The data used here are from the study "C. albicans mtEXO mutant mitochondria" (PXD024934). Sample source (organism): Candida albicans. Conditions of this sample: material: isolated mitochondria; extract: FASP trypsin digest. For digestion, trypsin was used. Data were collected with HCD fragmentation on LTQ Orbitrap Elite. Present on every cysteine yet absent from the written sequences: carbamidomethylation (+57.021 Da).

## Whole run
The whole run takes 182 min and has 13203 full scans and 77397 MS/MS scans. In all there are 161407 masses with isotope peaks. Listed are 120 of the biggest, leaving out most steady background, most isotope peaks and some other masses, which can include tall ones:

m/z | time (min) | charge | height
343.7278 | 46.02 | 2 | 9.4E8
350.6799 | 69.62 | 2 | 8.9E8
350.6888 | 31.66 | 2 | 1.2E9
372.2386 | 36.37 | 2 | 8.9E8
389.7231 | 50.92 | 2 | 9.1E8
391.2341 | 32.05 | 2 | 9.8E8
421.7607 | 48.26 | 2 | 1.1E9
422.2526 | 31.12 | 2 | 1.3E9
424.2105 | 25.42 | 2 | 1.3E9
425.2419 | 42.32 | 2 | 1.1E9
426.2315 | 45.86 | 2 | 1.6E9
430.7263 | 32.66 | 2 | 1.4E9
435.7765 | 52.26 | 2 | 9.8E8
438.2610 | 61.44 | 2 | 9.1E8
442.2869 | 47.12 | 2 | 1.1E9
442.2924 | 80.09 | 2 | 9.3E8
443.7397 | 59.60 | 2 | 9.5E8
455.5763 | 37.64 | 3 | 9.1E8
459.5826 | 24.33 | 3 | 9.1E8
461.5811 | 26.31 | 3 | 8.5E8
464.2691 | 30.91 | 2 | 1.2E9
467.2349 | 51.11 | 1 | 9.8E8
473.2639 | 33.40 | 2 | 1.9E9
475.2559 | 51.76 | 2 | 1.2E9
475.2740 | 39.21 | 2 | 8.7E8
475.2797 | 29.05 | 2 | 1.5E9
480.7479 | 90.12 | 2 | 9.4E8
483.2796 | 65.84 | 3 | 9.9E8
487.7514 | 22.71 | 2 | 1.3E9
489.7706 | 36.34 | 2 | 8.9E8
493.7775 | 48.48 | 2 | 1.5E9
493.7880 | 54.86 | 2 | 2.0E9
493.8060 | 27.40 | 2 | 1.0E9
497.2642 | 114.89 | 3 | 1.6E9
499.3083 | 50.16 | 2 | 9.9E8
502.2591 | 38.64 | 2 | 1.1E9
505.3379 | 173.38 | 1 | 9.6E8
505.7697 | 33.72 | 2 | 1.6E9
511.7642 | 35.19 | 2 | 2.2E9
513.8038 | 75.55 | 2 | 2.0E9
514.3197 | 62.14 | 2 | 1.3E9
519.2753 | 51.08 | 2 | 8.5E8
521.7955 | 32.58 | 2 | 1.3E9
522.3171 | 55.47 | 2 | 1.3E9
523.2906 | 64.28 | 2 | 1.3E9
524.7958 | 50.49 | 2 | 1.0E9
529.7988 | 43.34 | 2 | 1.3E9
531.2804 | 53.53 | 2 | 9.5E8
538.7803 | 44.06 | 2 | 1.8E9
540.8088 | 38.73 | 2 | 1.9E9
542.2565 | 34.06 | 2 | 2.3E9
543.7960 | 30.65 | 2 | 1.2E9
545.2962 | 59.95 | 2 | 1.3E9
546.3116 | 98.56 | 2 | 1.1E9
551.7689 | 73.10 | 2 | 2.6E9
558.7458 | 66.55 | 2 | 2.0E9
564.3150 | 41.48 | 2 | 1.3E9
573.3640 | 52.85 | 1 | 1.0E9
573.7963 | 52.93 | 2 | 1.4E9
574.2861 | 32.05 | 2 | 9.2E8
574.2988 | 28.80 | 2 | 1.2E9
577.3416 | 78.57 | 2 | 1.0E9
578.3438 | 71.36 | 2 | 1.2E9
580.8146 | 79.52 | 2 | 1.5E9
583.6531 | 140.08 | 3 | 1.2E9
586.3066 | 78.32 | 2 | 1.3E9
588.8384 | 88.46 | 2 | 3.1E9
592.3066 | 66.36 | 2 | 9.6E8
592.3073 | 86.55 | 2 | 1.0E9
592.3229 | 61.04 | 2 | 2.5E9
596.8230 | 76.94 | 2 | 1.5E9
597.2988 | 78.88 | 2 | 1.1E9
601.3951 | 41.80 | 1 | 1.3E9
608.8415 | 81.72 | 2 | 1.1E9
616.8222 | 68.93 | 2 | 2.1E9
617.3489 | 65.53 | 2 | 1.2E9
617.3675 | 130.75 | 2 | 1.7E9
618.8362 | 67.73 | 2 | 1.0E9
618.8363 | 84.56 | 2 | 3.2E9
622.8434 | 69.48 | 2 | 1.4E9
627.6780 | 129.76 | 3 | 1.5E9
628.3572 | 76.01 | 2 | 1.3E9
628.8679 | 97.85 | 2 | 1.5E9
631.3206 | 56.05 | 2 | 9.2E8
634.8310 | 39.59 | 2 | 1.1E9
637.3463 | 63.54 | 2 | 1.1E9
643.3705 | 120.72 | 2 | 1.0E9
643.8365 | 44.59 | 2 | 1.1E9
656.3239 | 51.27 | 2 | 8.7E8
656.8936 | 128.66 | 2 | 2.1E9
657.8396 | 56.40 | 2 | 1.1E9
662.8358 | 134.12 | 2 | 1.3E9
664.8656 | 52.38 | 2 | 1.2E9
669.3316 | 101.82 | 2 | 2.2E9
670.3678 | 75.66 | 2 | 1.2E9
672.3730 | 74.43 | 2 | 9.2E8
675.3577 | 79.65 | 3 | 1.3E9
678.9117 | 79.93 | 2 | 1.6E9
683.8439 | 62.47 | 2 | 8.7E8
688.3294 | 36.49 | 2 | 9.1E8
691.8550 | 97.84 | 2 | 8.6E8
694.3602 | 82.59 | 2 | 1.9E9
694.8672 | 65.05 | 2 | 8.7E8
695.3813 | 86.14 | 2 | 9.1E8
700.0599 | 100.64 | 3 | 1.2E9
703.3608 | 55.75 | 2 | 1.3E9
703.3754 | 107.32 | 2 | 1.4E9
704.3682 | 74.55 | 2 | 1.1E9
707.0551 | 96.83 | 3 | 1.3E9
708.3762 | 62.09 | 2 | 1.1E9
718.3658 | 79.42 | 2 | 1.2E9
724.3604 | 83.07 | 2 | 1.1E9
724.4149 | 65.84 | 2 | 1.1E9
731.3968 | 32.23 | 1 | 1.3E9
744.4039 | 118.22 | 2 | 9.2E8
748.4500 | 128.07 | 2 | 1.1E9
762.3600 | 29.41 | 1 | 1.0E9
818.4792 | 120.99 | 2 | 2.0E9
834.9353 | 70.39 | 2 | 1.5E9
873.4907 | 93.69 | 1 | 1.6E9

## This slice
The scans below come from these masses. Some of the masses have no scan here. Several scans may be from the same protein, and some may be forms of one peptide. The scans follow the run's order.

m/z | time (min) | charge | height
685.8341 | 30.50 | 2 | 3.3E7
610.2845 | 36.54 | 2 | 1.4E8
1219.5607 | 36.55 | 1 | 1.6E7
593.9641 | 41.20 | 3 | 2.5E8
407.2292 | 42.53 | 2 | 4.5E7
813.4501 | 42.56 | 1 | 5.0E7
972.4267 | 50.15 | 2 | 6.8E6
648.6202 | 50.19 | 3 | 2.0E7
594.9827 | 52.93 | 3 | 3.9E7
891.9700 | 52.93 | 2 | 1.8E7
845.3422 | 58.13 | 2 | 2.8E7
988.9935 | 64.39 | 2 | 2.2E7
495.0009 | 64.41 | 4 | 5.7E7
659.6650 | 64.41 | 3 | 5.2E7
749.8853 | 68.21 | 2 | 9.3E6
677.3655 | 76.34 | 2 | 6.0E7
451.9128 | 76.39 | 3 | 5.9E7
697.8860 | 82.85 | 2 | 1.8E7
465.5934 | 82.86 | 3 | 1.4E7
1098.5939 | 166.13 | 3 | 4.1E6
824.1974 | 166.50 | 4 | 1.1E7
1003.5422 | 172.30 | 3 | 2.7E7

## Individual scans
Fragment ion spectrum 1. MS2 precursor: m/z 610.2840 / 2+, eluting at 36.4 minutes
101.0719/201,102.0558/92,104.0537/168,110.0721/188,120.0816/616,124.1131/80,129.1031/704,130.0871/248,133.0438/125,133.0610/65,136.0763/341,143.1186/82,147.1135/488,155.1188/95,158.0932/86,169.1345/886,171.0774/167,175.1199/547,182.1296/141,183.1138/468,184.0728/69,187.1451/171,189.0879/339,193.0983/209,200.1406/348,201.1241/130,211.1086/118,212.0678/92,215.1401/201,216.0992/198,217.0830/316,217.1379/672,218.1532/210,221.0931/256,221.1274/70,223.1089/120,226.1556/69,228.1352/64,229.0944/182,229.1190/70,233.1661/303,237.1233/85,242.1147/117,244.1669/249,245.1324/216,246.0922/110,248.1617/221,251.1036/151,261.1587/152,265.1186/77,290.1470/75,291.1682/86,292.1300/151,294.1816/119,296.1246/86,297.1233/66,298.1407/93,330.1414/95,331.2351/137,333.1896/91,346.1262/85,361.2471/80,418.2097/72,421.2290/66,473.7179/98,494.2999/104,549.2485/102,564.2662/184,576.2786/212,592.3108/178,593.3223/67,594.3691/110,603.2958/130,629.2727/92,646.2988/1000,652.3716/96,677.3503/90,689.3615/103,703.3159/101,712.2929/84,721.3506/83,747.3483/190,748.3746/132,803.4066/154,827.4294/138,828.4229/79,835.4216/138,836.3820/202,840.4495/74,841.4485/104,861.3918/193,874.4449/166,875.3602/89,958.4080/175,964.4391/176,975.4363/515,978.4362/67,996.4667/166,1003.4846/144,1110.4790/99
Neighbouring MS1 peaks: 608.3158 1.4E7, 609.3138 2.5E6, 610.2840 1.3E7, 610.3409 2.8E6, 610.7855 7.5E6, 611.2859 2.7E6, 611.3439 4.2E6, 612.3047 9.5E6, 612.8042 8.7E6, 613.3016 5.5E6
Top hit: LMNNTPMQDR
Confidence: very strong
Peak labels:
175.1199 y1
290.1470 y2
418.2097 y3
549.2485 y4
646.2988 y5
747.3483 y6
861.3918 y7
975.4363 y8
245.1324 b2
158.0932 y1-NH3
629.2727 y5-NH3
958.4080 y8-NH3
217.1379 a2
330.1414 int NNT
101.0719 immonium Q
104.0537 immonium M

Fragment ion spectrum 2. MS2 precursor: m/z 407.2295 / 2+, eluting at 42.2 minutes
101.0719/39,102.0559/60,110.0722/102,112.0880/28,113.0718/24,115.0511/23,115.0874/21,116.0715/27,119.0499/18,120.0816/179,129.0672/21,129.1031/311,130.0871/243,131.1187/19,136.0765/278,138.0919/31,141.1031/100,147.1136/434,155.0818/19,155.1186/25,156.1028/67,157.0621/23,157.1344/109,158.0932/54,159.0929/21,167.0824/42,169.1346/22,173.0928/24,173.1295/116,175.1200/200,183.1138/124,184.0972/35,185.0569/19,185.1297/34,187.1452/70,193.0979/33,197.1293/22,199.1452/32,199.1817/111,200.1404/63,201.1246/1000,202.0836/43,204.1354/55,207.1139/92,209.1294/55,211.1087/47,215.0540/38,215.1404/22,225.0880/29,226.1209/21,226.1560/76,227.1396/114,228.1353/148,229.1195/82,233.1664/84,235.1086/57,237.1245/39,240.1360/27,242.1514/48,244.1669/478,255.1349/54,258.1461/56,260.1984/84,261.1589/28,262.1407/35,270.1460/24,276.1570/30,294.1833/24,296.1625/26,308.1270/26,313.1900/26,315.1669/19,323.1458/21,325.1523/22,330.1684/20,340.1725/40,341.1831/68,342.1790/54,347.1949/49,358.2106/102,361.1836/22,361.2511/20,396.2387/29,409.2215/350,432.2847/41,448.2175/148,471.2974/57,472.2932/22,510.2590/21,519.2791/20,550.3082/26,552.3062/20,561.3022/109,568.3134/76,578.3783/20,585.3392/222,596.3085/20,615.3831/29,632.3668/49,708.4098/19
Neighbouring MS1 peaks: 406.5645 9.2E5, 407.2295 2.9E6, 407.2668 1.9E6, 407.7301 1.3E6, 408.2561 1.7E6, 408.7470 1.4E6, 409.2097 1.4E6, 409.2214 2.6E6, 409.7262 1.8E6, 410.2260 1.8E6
Top hit: DLNLNPK
Confidence: very strong
Peak labels:
147.1136 y1
244.1669 y2
358.2106 y3
471.2974 y4
585.3392 y5
229.1195 b2
129.1031 y1-H2O
130.0871 y1-NH3
226.1560 y2-H2O
227.1396 y2-NH3
341.1831 y3-NH3
568.3134 y5-NH3
211.1087 b2-H2O
325.1523 b3-H2O
201.1246 a2
315.1669 a3
342.1790 int NLN

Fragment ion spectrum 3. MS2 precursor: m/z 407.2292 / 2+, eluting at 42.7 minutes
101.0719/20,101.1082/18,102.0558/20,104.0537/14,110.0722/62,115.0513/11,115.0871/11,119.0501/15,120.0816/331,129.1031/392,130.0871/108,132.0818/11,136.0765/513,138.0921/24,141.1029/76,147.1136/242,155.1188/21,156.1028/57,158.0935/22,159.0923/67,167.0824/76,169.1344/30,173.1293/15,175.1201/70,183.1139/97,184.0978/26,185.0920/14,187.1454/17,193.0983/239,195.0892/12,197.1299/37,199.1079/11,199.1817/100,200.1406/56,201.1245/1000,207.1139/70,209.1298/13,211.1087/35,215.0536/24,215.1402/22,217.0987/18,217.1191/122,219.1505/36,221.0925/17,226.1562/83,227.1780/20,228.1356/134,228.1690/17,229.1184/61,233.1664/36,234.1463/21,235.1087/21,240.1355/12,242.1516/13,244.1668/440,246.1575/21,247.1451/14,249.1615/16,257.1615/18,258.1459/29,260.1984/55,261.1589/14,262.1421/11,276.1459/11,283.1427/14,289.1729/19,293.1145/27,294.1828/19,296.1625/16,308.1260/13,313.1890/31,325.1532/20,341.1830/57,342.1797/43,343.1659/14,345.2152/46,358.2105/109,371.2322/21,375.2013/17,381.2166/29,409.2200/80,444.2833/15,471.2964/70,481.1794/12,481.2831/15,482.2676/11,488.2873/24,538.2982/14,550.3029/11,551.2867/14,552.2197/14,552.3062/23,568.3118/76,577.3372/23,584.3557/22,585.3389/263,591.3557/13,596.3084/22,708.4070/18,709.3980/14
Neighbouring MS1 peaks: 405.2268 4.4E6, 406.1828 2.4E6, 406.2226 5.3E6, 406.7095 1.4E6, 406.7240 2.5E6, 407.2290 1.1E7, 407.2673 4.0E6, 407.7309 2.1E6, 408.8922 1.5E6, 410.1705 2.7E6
The same precursor as scan 2. The peaks in common include scan 2's b2, y1, y2, y3, y4 and y5.
Top hit: DLNLNPK
Confidence: strong
Peak labels:
147.1136 y1
244.1668 y2
358.2105 y3
471.2964 y4
585.3389 y5
229.1184 b2
343.1659 b3
129.1031 y1-H2O
130.0871 y1-NH3
226.1562 y2-H2O
341.1830 y3-NH3
568.3118 y5-NH3
211.1087 b2-H2O
325.1532 b3-H2O
201.1245 a2
342.1797 int NLN
101.1082 immonium K

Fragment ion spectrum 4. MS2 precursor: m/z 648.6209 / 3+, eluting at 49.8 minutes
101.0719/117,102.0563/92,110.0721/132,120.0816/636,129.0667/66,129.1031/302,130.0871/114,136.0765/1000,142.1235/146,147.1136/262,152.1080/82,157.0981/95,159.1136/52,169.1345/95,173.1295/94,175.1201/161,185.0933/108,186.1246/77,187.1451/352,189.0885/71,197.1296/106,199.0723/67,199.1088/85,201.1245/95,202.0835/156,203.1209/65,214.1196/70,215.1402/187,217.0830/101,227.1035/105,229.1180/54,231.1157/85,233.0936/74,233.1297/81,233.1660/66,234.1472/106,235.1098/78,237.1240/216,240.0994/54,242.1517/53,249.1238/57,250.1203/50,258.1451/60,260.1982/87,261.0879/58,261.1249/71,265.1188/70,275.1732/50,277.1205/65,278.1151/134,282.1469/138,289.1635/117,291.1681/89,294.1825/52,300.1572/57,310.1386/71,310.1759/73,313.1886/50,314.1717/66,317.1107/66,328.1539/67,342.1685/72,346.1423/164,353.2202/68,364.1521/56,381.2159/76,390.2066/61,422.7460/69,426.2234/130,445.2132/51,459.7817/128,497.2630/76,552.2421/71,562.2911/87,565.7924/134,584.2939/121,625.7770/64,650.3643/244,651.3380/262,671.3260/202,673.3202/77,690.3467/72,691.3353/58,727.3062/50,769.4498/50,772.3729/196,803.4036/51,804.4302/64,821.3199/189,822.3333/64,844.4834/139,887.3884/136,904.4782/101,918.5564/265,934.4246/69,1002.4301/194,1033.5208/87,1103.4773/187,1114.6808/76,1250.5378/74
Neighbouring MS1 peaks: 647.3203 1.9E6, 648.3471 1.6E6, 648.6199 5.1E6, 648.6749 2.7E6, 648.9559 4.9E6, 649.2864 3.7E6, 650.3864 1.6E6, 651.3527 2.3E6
Top hit: LTYNSDFTDDTSSAHNR
Confidence: very strong
Peak labels:
175.1201 y1
289.1635 y2
426.2234 y3
497.2630 y4
584.2939 y5
671.3260 y6
772.3729 y7
1002.4301 y9
1103.4773 y10
552.2421 y10++
1250.5378 y11
625.7770 y11++
215.1402 b2
197.1296 b2-H2O
187.1451 a2
317.1107 int NSD
346.1423 int DFT-H2O
364.1521 int DFT
110.0721 immonium H
120.0816 immonium F
136.0765 immonium Y

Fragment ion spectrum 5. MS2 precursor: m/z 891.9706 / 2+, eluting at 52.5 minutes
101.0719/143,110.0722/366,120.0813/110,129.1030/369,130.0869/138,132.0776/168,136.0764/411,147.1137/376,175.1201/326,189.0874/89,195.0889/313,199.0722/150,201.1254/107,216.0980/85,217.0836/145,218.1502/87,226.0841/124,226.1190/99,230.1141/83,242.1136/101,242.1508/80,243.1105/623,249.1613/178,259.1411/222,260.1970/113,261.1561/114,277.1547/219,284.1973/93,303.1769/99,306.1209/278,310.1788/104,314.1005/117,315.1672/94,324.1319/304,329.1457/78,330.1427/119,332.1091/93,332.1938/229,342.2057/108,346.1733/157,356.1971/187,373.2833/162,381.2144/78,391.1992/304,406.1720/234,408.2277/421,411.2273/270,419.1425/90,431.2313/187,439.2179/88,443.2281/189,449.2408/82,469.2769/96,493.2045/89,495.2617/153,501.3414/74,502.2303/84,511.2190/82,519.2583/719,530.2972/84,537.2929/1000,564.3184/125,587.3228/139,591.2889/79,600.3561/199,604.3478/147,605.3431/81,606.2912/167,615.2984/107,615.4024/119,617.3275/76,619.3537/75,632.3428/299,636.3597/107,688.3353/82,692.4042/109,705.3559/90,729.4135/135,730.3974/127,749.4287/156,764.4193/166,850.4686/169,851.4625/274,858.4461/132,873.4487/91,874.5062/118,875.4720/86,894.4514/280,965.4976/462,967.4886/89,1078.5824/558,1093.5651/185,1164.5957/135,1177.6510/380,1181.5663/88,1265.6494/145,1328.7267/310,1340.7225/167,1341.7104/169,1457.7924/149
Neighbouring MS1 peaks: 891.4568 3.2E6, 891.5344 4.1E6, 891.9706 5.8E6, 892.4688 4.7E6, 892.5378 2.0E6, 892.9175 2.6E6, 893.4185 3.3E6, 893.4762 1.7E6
Top hit: LSNQYVINSGAVPHQR
Confidence: very strong
Peak labels:
175.1201 y1
303.1769 y2
537.2929 y4
636.3597 y5
764.4193 y7
851.4625 y8
965.4976 y9
1078.5824 y10
1177.6510 y11
1340.7225 y12
201.1254 b2
315.1672 b3
443.2281 b4
606.2912 b5
705.3559 b6
688.3353 b6-NH3
216.0980 int SGA
330.1427 int SNQ
391.1992 int QYV
406.1720 int NQY
493.2045 int SNQY
101.0719 immonium Q
110.0722 immonium H
136.0764 immonium Y
Probable co-eluting peptide: DTDSTTANETGPAITYK, 2+, precursor 892.92. Ions: y1 147.1137, b2 217.0836, y2 310.1788, b3 332.1091, y3 411.2273, b4 419.1425, y6 692.4042, y7 749.4287, y8 850.4686, y10 1093.5651, y11 1164.5957, y12 1265.6494

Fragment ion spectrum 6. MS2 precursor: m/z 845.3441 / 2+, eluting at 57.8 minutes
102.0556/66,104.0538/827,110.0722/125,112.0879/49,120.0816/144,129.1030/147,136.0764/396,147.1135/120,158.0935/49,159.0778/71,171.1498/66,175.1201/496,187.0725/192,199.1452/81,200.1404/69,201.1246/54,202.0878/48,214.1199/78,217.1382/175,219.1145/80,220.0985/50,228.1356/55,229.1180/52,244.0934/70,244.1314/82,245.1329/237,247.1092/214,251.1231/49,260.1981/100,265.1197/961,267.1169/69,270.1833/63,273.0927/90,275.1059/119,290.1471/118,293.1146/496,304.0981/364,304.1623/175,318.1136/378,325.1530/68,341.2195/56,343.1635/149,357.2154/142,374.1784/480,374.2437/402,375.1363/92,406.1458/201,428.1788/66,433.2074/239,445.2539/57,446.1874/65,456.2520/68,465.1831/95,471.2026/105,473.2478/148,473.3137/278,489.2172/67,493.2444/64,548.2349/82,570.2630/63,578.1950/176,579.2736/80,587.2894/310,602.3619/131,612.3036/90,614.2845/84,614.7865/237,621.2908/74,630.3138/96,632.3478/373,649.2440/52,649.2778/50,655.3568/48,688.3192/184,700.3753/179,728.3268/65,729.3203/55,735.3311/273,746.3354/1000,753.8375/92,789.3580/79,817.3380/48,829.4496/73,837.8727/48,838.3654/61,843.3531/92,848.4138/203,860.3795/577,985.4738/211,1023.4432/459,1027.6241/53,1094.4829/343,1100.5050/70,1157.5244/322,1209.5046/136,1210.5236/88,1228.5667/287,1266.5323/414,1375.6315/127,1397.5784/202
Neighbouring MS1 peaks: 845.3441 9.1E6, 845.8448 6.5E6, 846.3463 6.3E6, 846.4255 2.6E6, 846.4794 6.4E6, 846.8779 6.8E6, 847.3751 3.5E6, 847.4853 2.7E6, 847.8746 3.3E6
Top hit: EYMGDAYNPTDEER
Confidence: very strong
Peak labels:
175.1201 y1
304.1623 y2
433.2074 y3
548.2349 y4
649.2778 y5
746.3354 y6
860.3795 y7
1023.4432 y8
1094.4829 y9
1209.5046 y10
1266.5323 y11
1397.5784 y12
293.1146 b2
158.0935 y1-NH3
728.3268 y6-H2O
843.3531 y7-NH3
275.1059 b2-H2O
406.1458 b3-H2O
578.1950 b5-H2O
102.0556 a1
265.1197 a2
159.0778 int DA-CO
187.0725 int DA
244.0934 int GDA
304.0981 int MGD
375.1363 int MGDA
428.1788 int NPTD
104.0538 immonium M
112.0879 immonium R-NH3
136.0764 immonium Y

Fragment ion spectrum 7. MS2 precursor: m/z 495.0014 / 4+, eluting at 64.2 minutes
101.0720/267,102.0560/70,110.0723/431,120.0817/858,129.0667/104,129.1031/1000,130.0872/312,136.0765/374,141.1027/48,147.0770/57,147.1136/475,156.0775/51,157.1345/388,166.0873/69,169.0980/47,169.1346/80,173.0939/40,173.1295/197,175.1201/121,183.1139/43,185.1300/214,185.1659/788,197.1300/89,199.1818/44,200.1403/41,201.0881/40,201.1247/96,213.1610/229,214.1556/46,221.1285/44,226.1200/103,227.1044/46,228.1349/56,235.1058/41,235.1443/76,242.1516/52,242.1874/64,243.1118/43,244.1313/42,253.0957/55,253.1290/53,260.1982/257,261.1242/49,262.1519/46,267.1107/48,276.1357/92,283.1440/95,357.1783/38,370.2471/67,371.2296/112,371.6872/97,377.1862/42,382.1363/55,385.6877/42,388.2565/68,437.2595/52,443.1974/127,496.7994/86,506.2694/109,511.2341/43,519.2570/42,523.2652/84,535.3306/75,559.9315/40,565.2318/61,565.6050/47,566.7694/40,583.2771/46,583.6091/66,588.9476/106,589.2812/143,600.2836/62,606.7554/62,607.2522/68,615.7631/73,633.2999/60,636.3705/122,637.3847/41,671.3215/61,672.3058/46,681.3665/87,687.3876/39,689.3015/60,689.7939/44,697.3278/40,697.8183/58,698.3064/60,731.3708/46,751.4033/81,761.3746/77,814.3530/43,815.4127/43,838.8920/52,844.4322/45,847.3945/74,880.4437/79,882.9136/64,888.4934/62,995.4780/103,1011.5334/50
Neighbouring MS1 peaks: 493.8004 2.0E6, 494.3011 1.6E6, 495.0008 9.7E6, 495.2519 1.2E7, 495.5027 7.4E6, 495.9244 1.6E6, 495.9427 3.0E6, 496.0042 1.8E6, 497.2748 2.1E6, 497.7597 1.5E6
Top hit: VLAGDKFNHDEDTFQLK
Confidence: very strong
Peak labels:
147.1136 y1
260.1982 y2
388.2565 y3
535.3306 y4
636.3705 y5
751.4033 y6
880.4437 y7
995.4780 y8
566.7694 y9++
697.3278 y11++
761.3746 y12++
847.3945 y14++
882.9136 y15++
588.9476 y15+++
213.1610 b2
129.1031 y1-H2O
130.0872 y1-NH3
242.1874 y2-H2O
370.2471 y3-H2O
371.2296 y3-NH3
838.8920 y14-NH3++
185.1659 a2
242.1516 int LAG
357.1783 int LAGD
377.1862 int TFQ
382.1363 int HDE
101.0720 immonium Q
102.0560 immonium E
110.0723 immonium H
120.0817 immonium F
589.2812 y15+++ 13C

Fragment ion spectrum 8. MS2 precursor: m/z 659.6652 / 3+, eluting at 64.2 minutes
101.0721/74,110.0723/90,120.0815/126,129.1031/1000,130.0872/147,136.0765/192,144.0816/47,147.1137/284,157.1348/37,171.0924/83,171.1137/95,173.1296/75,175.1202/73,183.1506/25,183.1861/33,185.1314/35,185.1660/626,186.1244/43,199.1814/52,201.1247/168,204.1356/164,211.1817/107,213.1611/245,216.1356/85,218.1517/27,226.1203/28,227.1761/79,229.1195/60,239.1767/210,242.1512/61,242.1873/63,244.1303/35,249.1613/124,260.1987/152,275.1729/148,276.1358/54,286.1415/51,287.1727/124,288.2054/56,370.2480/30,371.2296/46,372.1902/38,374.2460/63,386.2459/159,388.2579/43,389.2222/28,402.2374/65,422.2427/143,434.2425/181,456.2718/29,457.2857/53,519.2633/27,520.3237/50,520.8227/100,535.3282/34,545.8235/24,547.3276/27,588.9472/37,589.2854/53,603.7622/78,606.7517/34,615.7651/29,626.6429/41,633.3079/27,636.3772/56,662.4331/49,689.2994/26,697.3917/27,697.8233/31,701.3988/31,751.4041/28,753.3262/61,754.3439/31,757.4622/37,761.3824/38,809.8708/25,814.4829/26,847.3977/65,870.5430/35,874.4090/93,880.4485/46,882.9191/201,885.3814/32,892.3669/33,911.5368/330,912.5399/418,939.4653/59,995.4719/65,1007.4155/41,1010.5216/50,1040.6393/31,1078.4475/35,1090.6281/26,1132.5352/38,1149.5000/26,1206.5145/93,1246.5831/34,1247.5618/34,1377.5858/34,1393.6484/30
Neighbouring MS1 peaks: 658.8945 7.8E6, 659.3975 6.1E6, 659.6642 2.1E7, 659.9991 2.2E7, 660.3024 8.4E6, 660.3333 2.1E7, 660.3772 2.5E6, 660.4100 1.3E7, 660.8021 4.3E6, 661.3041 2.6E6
Same neutral mass as scan 7, at another charge and at about the same time. Recurring here: that scan's y5, y6, y7, y8, y12++, y14++, y15++ and y15+++.
Top hit: VLAGDKFNHDEDTFQLK
Confidence: very strong
Peak labels:
147.1137 y1
260.1987 y2
388.2579 y3
535.3282 y4
636.3772 y5
751.4041 y6
880.4485 y7
995.4719 y8
1132.5352 y9
1246.5831 y10
1393.6484 y11
761.3824 y12++
847.3977 y14++
882.9191 y15++
588.9472 y15+++
939.4653 y16++
626.6429 y16+++
213.1611 b2
129.1031 y1-H2O
130.0872 y1-NH3
242.1873 y2-H2O
370.2480 y3-H2O
371.2296 y3-NH3
874.4090 y15-NH3++
185.1660 a2
242.1512 int LAG
372.1902 int AGDK
389.2222 int FQL
101.0721 immonium Q
110.0723 immonium H
120.0815 immonium F
589.2854 y15+++ 13C

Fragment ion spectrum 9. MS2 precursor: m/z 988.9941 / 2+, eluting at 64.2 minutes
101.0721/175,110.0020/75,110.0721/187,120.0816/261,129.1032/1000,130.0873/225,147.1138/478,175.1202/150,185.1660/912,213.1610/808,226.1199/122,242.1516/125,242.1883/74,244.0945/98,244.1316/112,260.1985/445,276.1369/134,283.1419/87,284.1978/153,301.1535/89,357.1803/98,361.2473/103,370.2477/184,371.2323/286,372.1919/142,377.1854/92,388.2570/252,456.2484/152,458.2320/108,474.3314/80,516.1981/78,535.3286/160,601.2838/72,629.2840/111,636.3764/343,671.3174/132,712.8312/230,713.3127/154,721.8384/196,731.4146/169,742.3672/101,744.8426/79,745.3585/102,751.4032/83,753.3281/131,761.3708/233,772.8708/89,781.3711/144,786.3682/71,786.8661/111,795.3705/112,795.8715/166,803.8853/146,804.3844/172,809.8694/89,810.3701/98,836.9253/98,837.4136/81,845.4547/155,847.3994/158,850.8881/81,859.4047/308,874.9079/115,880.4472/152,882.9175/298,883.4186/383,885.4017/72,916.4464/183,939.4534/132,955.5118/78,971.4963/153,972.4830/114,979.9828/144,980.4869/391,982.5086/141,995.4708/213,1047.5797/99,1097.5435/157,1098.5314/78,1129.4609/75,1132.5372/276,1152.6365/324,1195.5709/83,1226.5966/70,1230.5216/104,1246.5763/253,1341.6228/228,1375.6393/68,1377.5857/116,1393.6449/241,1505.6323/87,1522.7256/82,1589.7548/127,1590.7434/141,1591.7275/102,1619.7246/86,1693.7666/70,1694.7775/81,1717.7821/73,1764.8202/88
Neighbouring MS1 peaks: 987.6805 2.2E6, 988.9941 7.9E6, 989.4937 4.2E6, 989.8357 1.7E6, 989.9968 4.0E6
Same neutral mass as scan 8, in a different charge state and at about the same time. The peaks in common include that scan's y8, y9, y10, y11, y12++, y14++, y15++ and y16++.
Top hit: VLAGDKFNHDEDTFQLK
Confidence: very strong
Peak labels:
147.1138 y1
260.1985 y2
388.2570 y3
535.3286 y4
636.3764 y5
751.4032 y6
880.4472 y7
995.4708 y8
1132.5372 y9
1246.5763 y10
1393.6449 y11
761.3708 y12++
1693.7666 y14
847.3994 y14++
1764.8202 y15
882.9175 y15++
939.4534 y16++
213.1610 b2
284.1978 b3
456.2484 b5
731.4146 b7
845.4547 b8
982.5086 b9
1097.5435 b10
1226.5966 b11
1341.6228 b12
671.3174 b12++
721.8384 b13++
1589.7548 b14
795.3705 b14++
1717.7821 b15
859.4047 b15++
129.1032 y1-H2O
130.0873 y1-NH3
242.1883 y2-H2O
370.2477 y3-H2O
371.2323 y3-NH3
1375.6393 y11-H2O
1619.7246 y13-NH3
810.3701 y13-NH3++
712.8312 b13-H2O++
713.3127 b13-NH3++
786.3682 b14-H2O++
786.8661 b14-NH3++
850.8881 b15-NH3++
185.1660 a2
979.9828 precursor-H2O++
980.4869 precursor-NH3++
242.1516 int QL
244.0945 int AGD
244.1316 int DK
276.1369 int FQ
301.1535 int GDK
357.1803 int LAGD
372.1919 int AGDK
377.1854 int TFQ
101.0721 immonium Q
110.0721 immonium H
120.0816 immonium F
795.8715 b14++ 13C
883.4186 y15++ 13C
1694.7775 y14 13C

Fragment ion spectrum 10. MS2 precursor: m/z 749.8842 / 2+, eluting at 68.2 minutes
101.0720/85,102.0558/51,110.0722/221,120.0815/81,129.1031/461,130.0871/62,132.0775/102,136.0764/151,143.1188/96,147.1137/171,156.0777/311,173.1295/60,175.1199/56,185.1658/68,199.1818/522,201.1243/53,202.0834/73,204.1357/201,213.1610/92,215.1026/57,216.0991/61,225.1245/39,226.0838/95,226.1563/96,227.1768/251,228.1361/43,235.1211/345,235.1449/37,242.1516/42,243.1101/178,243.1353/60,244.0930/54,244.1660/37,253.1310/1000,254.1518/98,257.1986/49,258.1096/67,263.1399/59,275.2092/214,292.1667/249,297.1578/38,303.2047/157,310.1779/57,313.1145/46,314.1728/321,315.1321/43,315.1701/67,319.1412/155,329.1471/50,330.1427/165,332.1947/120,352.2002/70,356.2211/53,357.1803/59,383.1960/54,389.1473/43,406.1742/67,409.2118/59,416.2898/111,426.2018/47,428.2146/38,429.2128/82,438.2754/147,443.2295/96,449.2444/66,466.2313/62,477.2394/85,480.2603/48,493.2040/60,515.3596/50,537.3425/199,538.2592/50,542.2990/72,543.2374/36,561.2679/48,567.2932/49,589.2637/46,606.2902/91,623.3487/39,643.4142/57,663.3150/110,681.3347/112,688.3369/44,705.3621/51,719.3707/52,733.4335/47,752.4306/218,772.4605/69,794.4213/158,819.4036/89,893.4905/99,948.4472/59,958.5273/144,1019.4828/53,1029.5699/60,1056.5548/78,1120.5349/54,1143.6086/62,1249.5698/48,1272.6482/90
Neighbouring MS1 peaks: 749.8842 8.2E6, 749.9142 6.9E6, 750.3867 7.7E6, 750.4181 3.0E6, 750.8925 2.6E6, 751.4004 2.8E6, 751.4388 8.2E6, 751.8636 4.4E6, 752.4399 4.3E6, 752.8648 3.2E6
Against scan 5, this peptide measures about 284.17 Da lighter. Recurring here: that scan's b2, b3, b4, b5 and b6. Moved by the same mass: scan 5's y8 to 567.2932 (y6 here), y9 to 681.3347 (y7 here), y10 to 794.4213 (y8 here), y11 to 893.4905 (y9 here), y12 to 1056.5548 (y10 here).
Top hit: LSNQYVINSGAVPH
Confidence: strong
Peak labels:
156.0777 y1
253.1310 y2
352.2002 y3
480.2603 y5
567.2932 y6
681.3347 y7
794.4213 y8
893.4905 y9
1056.5548 y10
201.1243 b2
315.1701 b3
443.2295 b4
606.2902 b5
705.3621 b6
235.1211 y2-H2O
297.1578 b3-H2O
426.2018 b4-NH3
589.2637 b5-NH3
688.3369 b6-NH3
173.1295 a2
216.0991 int SGA
228.1361 int GAV
330.1427 int SNQ
406.1742 int NQY
493.2040 int SNQY
101.0720 immonium Q
110.0722 immonium H
136.0764 immonium Y

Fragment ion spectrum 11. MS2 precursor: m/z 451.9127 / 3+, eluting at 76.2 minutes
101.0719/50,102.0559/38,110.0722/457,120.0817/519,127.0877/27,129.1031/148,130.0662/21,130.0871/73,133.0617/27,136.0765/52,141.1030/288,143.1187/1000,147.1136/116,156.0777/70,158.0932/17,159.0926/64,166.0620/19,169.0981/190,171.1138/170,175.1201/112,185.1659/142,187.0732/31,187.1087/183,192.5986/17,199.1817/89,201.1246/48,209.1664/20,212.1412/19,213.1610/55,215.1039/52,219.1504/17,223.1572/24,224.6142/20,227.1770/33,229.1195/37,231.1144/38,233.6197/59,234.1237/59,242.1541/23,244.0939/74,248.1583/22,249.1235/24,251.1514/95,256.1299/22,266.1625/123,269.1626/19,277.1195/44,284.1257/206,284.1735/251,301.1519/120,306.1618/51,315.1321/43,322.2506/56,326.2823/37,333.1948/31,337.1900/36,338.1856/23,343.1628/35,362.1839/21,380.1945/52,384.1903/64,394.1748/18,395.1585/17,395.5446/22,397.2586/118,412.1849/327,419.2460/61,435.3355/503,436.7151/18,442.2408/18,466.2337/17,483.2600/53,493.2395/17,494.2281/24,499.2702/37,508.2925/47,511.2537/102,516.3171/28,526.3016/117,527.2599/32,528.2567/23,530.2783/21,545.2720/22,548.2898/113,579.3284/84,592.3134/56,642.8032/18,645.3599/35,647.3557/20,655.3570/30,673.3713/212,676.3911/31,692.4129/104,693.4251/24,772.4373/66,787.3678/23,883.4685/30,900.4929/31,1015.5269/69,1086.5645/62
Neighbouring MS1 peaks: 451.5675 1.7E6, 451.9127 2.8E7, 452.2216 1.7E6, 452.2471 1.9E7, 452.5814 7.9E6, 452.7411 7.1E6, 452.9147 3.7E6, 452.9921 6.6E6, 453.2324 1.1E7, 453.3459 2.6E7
Top hit: GLPADQVFELHK
Confidence: very strong
Peak labels:
147.1136 y1
284.1735 y2
397.2586 y3
526.3016 y4
673.3713 y5
337.1900 y5++
772.4373 y6
900.4929 y7
1015.5269 y8
1086.5645 y9
592.3134 y10++
171.1138 b2
129.1031 y1-H2O
130.0871 y1-NH3
266.1625 y2-H2O
508.2925 y4-H2O
655.3570 y5-H2O
883.4685 y7-NH3
442.2408 y7-NH3++
143.1187 a2
141.1030 int PA-CO
169.0981 int PA
187.0732 int AD
223.1572 int LH-CO
244.0939 int DQ
249.1235 int FE-CO
251.1514 int LH
277.1195 int FE
284.1257 int PAD
315.1321 int ADQ
343.1628 int DQV
362.1839 int ELH-H2O
380.1945 int ELH
412.1849 int PADQ
511.2537 int PADQV
101.0719 immonium Q
102.0559 immonium E
110.0722 immonium H
120.0817 immonium F

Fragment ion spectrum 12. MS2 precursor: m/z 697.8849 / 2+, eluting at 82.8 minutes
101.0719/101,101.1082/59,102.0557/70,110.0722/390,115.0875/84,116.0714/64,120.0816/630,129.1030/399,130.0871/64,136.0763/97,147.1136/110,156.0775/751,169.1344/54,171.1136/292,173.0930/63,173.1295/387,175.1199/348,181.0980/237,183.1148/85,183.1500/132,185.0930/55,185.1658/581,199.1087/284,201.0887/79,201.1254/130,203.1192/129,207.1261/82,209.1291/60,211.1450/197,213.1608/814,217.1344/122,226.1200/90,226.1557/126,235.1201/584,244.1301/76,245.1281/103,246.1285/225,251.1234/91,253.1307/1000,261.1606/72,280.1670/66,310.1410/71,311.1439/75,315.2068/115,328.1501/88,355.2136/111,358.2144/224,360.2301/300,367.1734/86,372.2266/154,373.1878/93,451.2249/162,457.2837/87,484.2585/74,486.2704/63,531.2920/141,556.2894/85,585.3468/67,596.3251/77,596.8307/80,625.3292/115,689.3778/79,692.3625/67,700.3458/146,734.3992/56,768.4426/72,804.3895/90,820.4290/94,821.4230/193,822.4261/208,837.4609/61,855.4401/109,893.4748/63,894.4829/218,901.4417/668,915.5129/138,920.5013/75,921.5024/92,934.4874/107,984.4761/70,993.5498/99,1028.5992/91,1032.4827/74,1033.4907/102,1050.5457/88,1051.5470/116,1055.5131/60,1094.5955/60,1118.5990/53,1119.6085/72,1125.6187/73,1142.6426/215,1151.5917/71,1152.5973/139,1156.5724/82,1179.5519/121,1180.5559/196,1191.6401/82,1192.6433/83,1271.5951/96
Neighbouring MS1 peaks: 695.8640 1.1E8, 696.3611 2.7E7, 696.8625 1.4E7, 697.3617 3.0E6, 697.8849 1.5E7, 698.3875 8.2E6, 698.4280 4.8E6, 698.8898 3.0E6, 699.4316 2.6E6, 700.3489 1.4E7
Top hit: KPFQGPLFLNPH
Confidence: very strong
Peak labels:
156.0775 y1
253.1307 y2
367.1734 y3
837.4609 y7
894.4829 y8
226.1557 b2
768.4426 b7
915.5129 b8
1028.5992 b9
1142.6426 b10
235.1201 y2-H2O
1152.5973 y10-NH3
625.3292 y11-NH3++
209.1291 b2-NH3
355.2136 b3-H2O
484.2585 b4-NH3
1125.6187 b10-NH3
101.1082 a1
689.3778 precursor-NH3++
358.2144 int PLF
373.1878 int PFQ
101.0719 immonium Q
110.0722 immonium H
120.0816 immonium F

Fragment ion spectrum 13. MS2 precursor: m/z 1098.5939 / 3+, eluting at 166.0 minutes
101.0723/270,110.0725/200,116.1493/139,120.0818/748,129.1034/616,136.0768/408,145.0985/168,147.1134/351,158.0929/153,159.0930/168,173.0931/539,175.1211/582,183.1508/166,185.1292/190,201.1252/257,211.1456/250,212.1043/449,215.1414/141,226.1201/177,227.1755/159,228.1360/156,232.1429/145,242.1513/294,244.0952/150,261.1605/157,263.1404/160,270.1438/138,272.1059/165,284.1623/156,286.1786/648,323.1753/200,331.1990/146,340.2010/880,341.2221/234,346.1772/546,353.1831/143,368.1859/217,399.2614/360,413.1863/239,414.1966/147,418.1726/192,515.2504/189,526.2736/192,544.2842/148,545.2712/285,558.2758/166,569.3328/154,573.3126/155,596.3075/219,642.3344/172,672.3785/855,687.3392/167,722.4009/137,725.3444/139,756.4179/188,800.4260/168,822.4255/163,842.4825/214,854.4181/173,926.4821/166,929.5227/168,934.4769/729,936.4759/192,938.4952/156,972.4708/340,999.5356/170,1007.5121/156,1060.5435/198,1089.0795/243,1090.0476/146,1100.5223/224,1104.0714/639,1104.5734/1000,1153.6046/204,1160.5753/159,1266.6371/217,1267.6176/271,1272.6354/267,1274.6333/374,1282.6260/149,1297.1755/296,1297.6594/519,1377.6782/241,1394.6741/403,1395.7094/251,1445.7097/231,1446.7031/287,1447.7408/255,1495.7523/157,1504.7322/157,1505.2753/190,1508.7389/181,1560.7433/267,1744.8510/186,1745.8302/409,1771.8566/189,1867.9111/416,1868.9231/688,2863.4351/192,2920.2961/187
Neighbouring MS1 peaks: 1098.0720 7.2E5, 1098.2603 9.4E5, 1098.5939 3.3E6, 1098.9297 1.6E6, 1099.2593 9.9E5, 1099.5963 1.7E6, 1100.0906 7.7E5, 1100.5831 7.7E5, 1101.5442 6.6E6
Top hit: TAILSTISSLVPNKPPLDYAFEIENFKER with an M+1 precursor
Confidence: strong
Peak labels:
175.1211 y1
822.4255 y6
1282.6260 y10
1445.7097 y11
1560.7433 y12
1867.9111 y15
934.4769 y15++
1104.0714 y18++
1153.6046 y19++
1297.1755 y22++
1447.7408 y25++
173.0931 b2
286.1786 b3
399.2614 b4
158.0929 y1-NH3
1395.7094 y24-NH3++
569.3328 b6-H2O
145.0985 a2
340.2010 int PNK
120.0818 immonium F
136.0768 immonium Y
1104.5734 y18++ 13C
1446.7031 y11 13C
1868.9231 y15 13C

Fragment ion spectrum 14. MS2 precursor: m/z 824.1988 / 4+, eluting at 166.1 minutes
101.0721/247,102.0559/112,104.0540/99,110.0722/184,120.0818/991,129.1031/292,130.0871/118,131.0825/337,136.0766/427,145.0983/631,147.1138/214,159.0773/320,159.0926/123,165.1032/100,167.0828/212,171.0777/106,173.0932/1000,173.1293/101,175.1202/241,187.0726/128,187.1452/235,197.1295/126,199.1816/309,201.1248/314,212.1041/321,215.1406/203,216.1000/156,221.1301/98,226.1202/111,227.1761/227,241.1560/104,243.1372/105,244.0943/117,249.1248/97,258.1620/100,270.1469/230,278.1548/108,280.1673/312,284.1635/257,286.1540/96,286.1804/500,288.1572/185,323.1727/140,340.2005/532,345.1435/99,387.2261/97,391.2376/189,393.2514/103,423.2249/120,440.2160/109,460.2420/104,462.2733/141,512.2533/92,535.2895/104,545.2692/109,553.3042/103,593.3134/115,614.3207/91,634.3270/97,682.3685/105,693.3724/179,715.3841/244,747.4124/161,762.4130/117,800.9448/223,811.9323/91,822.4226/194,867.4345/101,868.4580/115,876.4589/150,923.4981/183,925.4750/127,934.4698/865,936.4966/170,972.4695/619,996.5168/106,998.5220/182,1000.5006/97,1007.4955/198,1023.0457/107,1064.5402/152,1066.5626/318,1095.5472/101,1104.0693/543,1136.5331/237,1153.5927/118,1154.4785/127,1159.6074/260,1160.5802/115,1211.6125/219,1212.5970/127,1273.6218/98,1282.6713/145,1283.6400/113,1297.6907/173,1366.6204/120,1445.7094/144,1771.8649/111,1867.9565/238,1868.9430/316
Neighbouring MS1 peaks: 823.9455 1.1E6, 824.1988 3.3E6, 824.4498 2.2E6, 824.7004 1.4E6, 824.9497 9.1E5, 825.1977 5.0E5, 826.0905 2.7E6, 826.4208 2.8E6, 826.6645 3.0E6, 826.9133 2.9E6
Top hit: TAILSTISSLVPNKPPLDYAFEIENFKER with an M+1 precursor
Confidence: strong
Peak labels:
175.1202 y1
693.3724 y5
822.4226 y6
1064.5402 y8
1211.6125 y9
1445.7094 y11
1867.9565 y15
934.4698 y15++
998.5220 y16++
1104.0693 y18++
1153.5927 y19++
936.4966 y24+++
173.0932 b2
286.1804 b3
286.1540 y2-H2O
925.4750 y15-H2O++
1095.5472 y18-NH3++
145.0983 a2
270.1469 int ISS-H2O
288.1572 int ISS
340.2005 int PNK
387.2261 int SSLV
423.2249 int PPLD
102.0559 immonium E
120.0818 immonium F
136.0766 immonium Y

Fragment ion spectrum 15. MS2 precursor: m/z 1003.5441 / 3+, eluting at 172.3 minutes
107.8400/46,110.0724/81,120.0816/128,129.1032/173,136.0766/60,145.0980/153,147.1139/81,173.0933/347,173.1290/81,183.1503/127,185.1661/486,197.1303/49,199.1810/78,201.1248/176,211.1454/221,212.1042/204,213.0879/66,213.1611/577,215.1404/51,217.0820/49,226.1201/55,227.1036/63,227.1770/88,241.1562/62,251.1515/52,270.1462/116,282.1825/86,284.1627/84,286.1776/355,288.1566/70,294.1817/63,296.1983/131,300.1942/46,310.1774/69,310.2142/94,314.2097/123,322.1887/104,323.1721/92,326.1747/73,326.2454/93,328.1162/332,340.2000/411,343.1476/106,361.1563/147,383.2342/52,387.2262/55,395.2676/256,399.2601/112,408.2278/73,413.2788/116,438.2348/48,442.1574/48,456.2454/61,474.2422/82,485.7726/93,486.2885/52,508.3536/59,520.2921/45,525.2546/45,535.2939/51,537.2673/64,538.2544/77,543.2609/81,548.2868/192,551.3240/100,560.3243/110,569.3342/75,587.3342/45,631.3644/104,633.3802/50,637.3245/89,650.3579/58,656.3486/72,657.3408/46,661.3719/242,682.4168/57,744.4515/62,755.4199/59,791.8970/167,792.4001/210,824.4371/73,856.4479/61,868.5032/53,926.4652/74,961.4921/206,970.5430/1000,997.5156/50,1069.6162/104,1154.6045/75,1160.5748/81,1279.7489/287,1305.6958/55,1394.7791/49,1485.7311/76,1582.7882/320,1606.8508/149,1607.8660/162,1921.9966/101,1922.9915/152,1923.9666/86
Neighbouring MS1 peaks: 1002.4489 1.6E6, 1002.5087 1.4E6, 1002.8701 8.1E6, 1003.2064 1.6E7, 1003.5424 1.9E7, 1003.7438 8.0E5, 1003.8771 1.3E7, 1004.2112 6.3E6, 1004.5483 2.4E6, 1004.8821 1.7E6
Top hit: TAILSTISSLVPNKPPLDYAFEIENFK with an M+1 precursor
Confidence: very strong
Peak labels:
147.1139 y1
294.1817 y2
408.2278 y3
537.2673 y4
650.3579 y5
926.4652 y7
997.5156 y8
1160.5748 y9
1485.7311 y12
1582.7882 y13
791.8970 y13++
1921.9966 y16
961.4921 y16++
1154.6045 y20++
173.0933 b2
286.1776 b3
399.2601 b4
486.2885 b5
587.3342 b6
129.1032 y1-H2O
569.3342 b6-H2O
682.4168 b7-H2O
1279.7489 b13-H2O
145.0980 a2
270.1462 int ISS-H2O
282.1825 int SLV-H2O
288.1566 int ISS
296.1983 int ILS-H2O
300.1942 int SLV
310.2142 int LVP
314.2097 int ILS
326.1747 int PLD
340.2000 int PNK
387.2262 int SSLV
120.0816 immonium F
136.0766 immonium Y
792.4001 y13++ 13C
1922.9915 y16 13C

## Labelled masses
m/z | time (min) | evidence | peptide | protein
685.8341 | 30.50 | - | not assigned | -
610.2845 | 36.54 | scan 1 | LMNNTPMQDR | Small ribosomal subunit protein mS35 (Q5AI30)
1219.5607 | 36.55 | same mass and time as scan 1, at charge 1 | LMNNTPMQDR | Small ribosomal subunit protein mS35 (Q5AI30)
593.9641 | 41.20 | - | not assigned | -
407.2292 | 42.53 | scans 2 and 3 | DLNLNPK | Small ribosomal subunit protein mS35 (Q5AI30)
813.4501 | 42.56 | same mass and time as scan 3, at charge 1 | DLNLNPK | Small ribosomal subunit protein mS35 (Q5AI30)
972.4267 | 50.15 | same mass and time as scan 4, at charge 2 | LTYNSDFTDDTSSAHNR | Small ribosomal subunit protein mS35 (Q5AI30)
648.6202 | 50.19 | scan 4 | LTYNSDFTDDTSSAHNR | Small ribosomal subunit protein mS35 (Q5AI30)
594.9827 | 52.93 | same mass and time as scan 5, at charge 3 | LSNQYVINSGAVPHQR | Small ribosomal subunit protein mS35 (Q5AI30)
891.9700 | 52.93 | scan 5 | LSNQYVINSGAVPHQR | Small ribosomal subunit protein mS35 (Q5AI30)
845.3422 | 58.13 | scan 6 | EYMGDAYNPTDEER | Small ribosomal subunit protein mS35 (Q5AI30)
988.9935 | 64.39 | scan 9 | VLAGDKFNHDEDTFQLK | Small ribosomal subunit protein mS35 (Q5AI30)
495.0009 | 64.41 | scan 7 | VLAGDKFNHDEDTFQLK | Small ribosomal subunit protein mS35 (Q5AI30)
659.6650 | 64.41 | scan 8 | VLAGDKFNHDEDTFQLK | Small ribosomal subunit protein mS35 (Q5AI30)
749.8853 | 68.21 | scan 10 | LSNQYVINSGAVPH | Small ribosomal subunit protein mS35 (Q5AI30)
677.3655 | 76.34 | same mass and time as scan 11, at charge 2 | GLPADQVFELHK | Small ribosomal subunit protein mS35 (Q5AI30)
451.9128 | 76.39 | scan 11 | GLPADQVFELHK | Small ribosomal subunit protein mS35 (Q5AI30)
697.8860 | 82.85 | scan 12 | KPFQGPLFLNPH | Small ribosomal subunit protein mS35 (Q5AI30)
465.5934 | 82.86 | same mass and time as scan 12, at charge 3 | KPFQGPLFLNPH | Small ribosomal subunit protein mS35 (Q5AI30)
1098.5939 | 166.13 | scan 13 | TAILSTISSLVPNKPPLDYAFEIENFKER with an M+1 precursor | Small ribosomal subunit protein mS35 (Q5AI30)
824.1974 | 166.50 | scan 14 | TAILSTISSLVPNKPPLDYAFEIENFKER with an M+1 precursor | Small ribosomal subunit protein mS35 (Q5AI30)
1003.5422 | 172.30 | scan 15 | TAILSTISSLVPNKPPLDYAFEIENFK with an M+1 precursor | Small ribosomal subunit protein mS35 (Q5AI30)

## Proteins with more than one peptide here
- Scans 1, 2, 3, 4, 5, 6, 7, 8, 9, 10, 11, 12, 13, 14 and 15: 11 peptides of Small ribosomal subunit protein mS35 (CAALFM_C103280WA, Q5AI30). These scans cover residues 23-34, 38-49, 53-105, 111-126, 162-178, 188-194 and 201-217 of its 310 residues.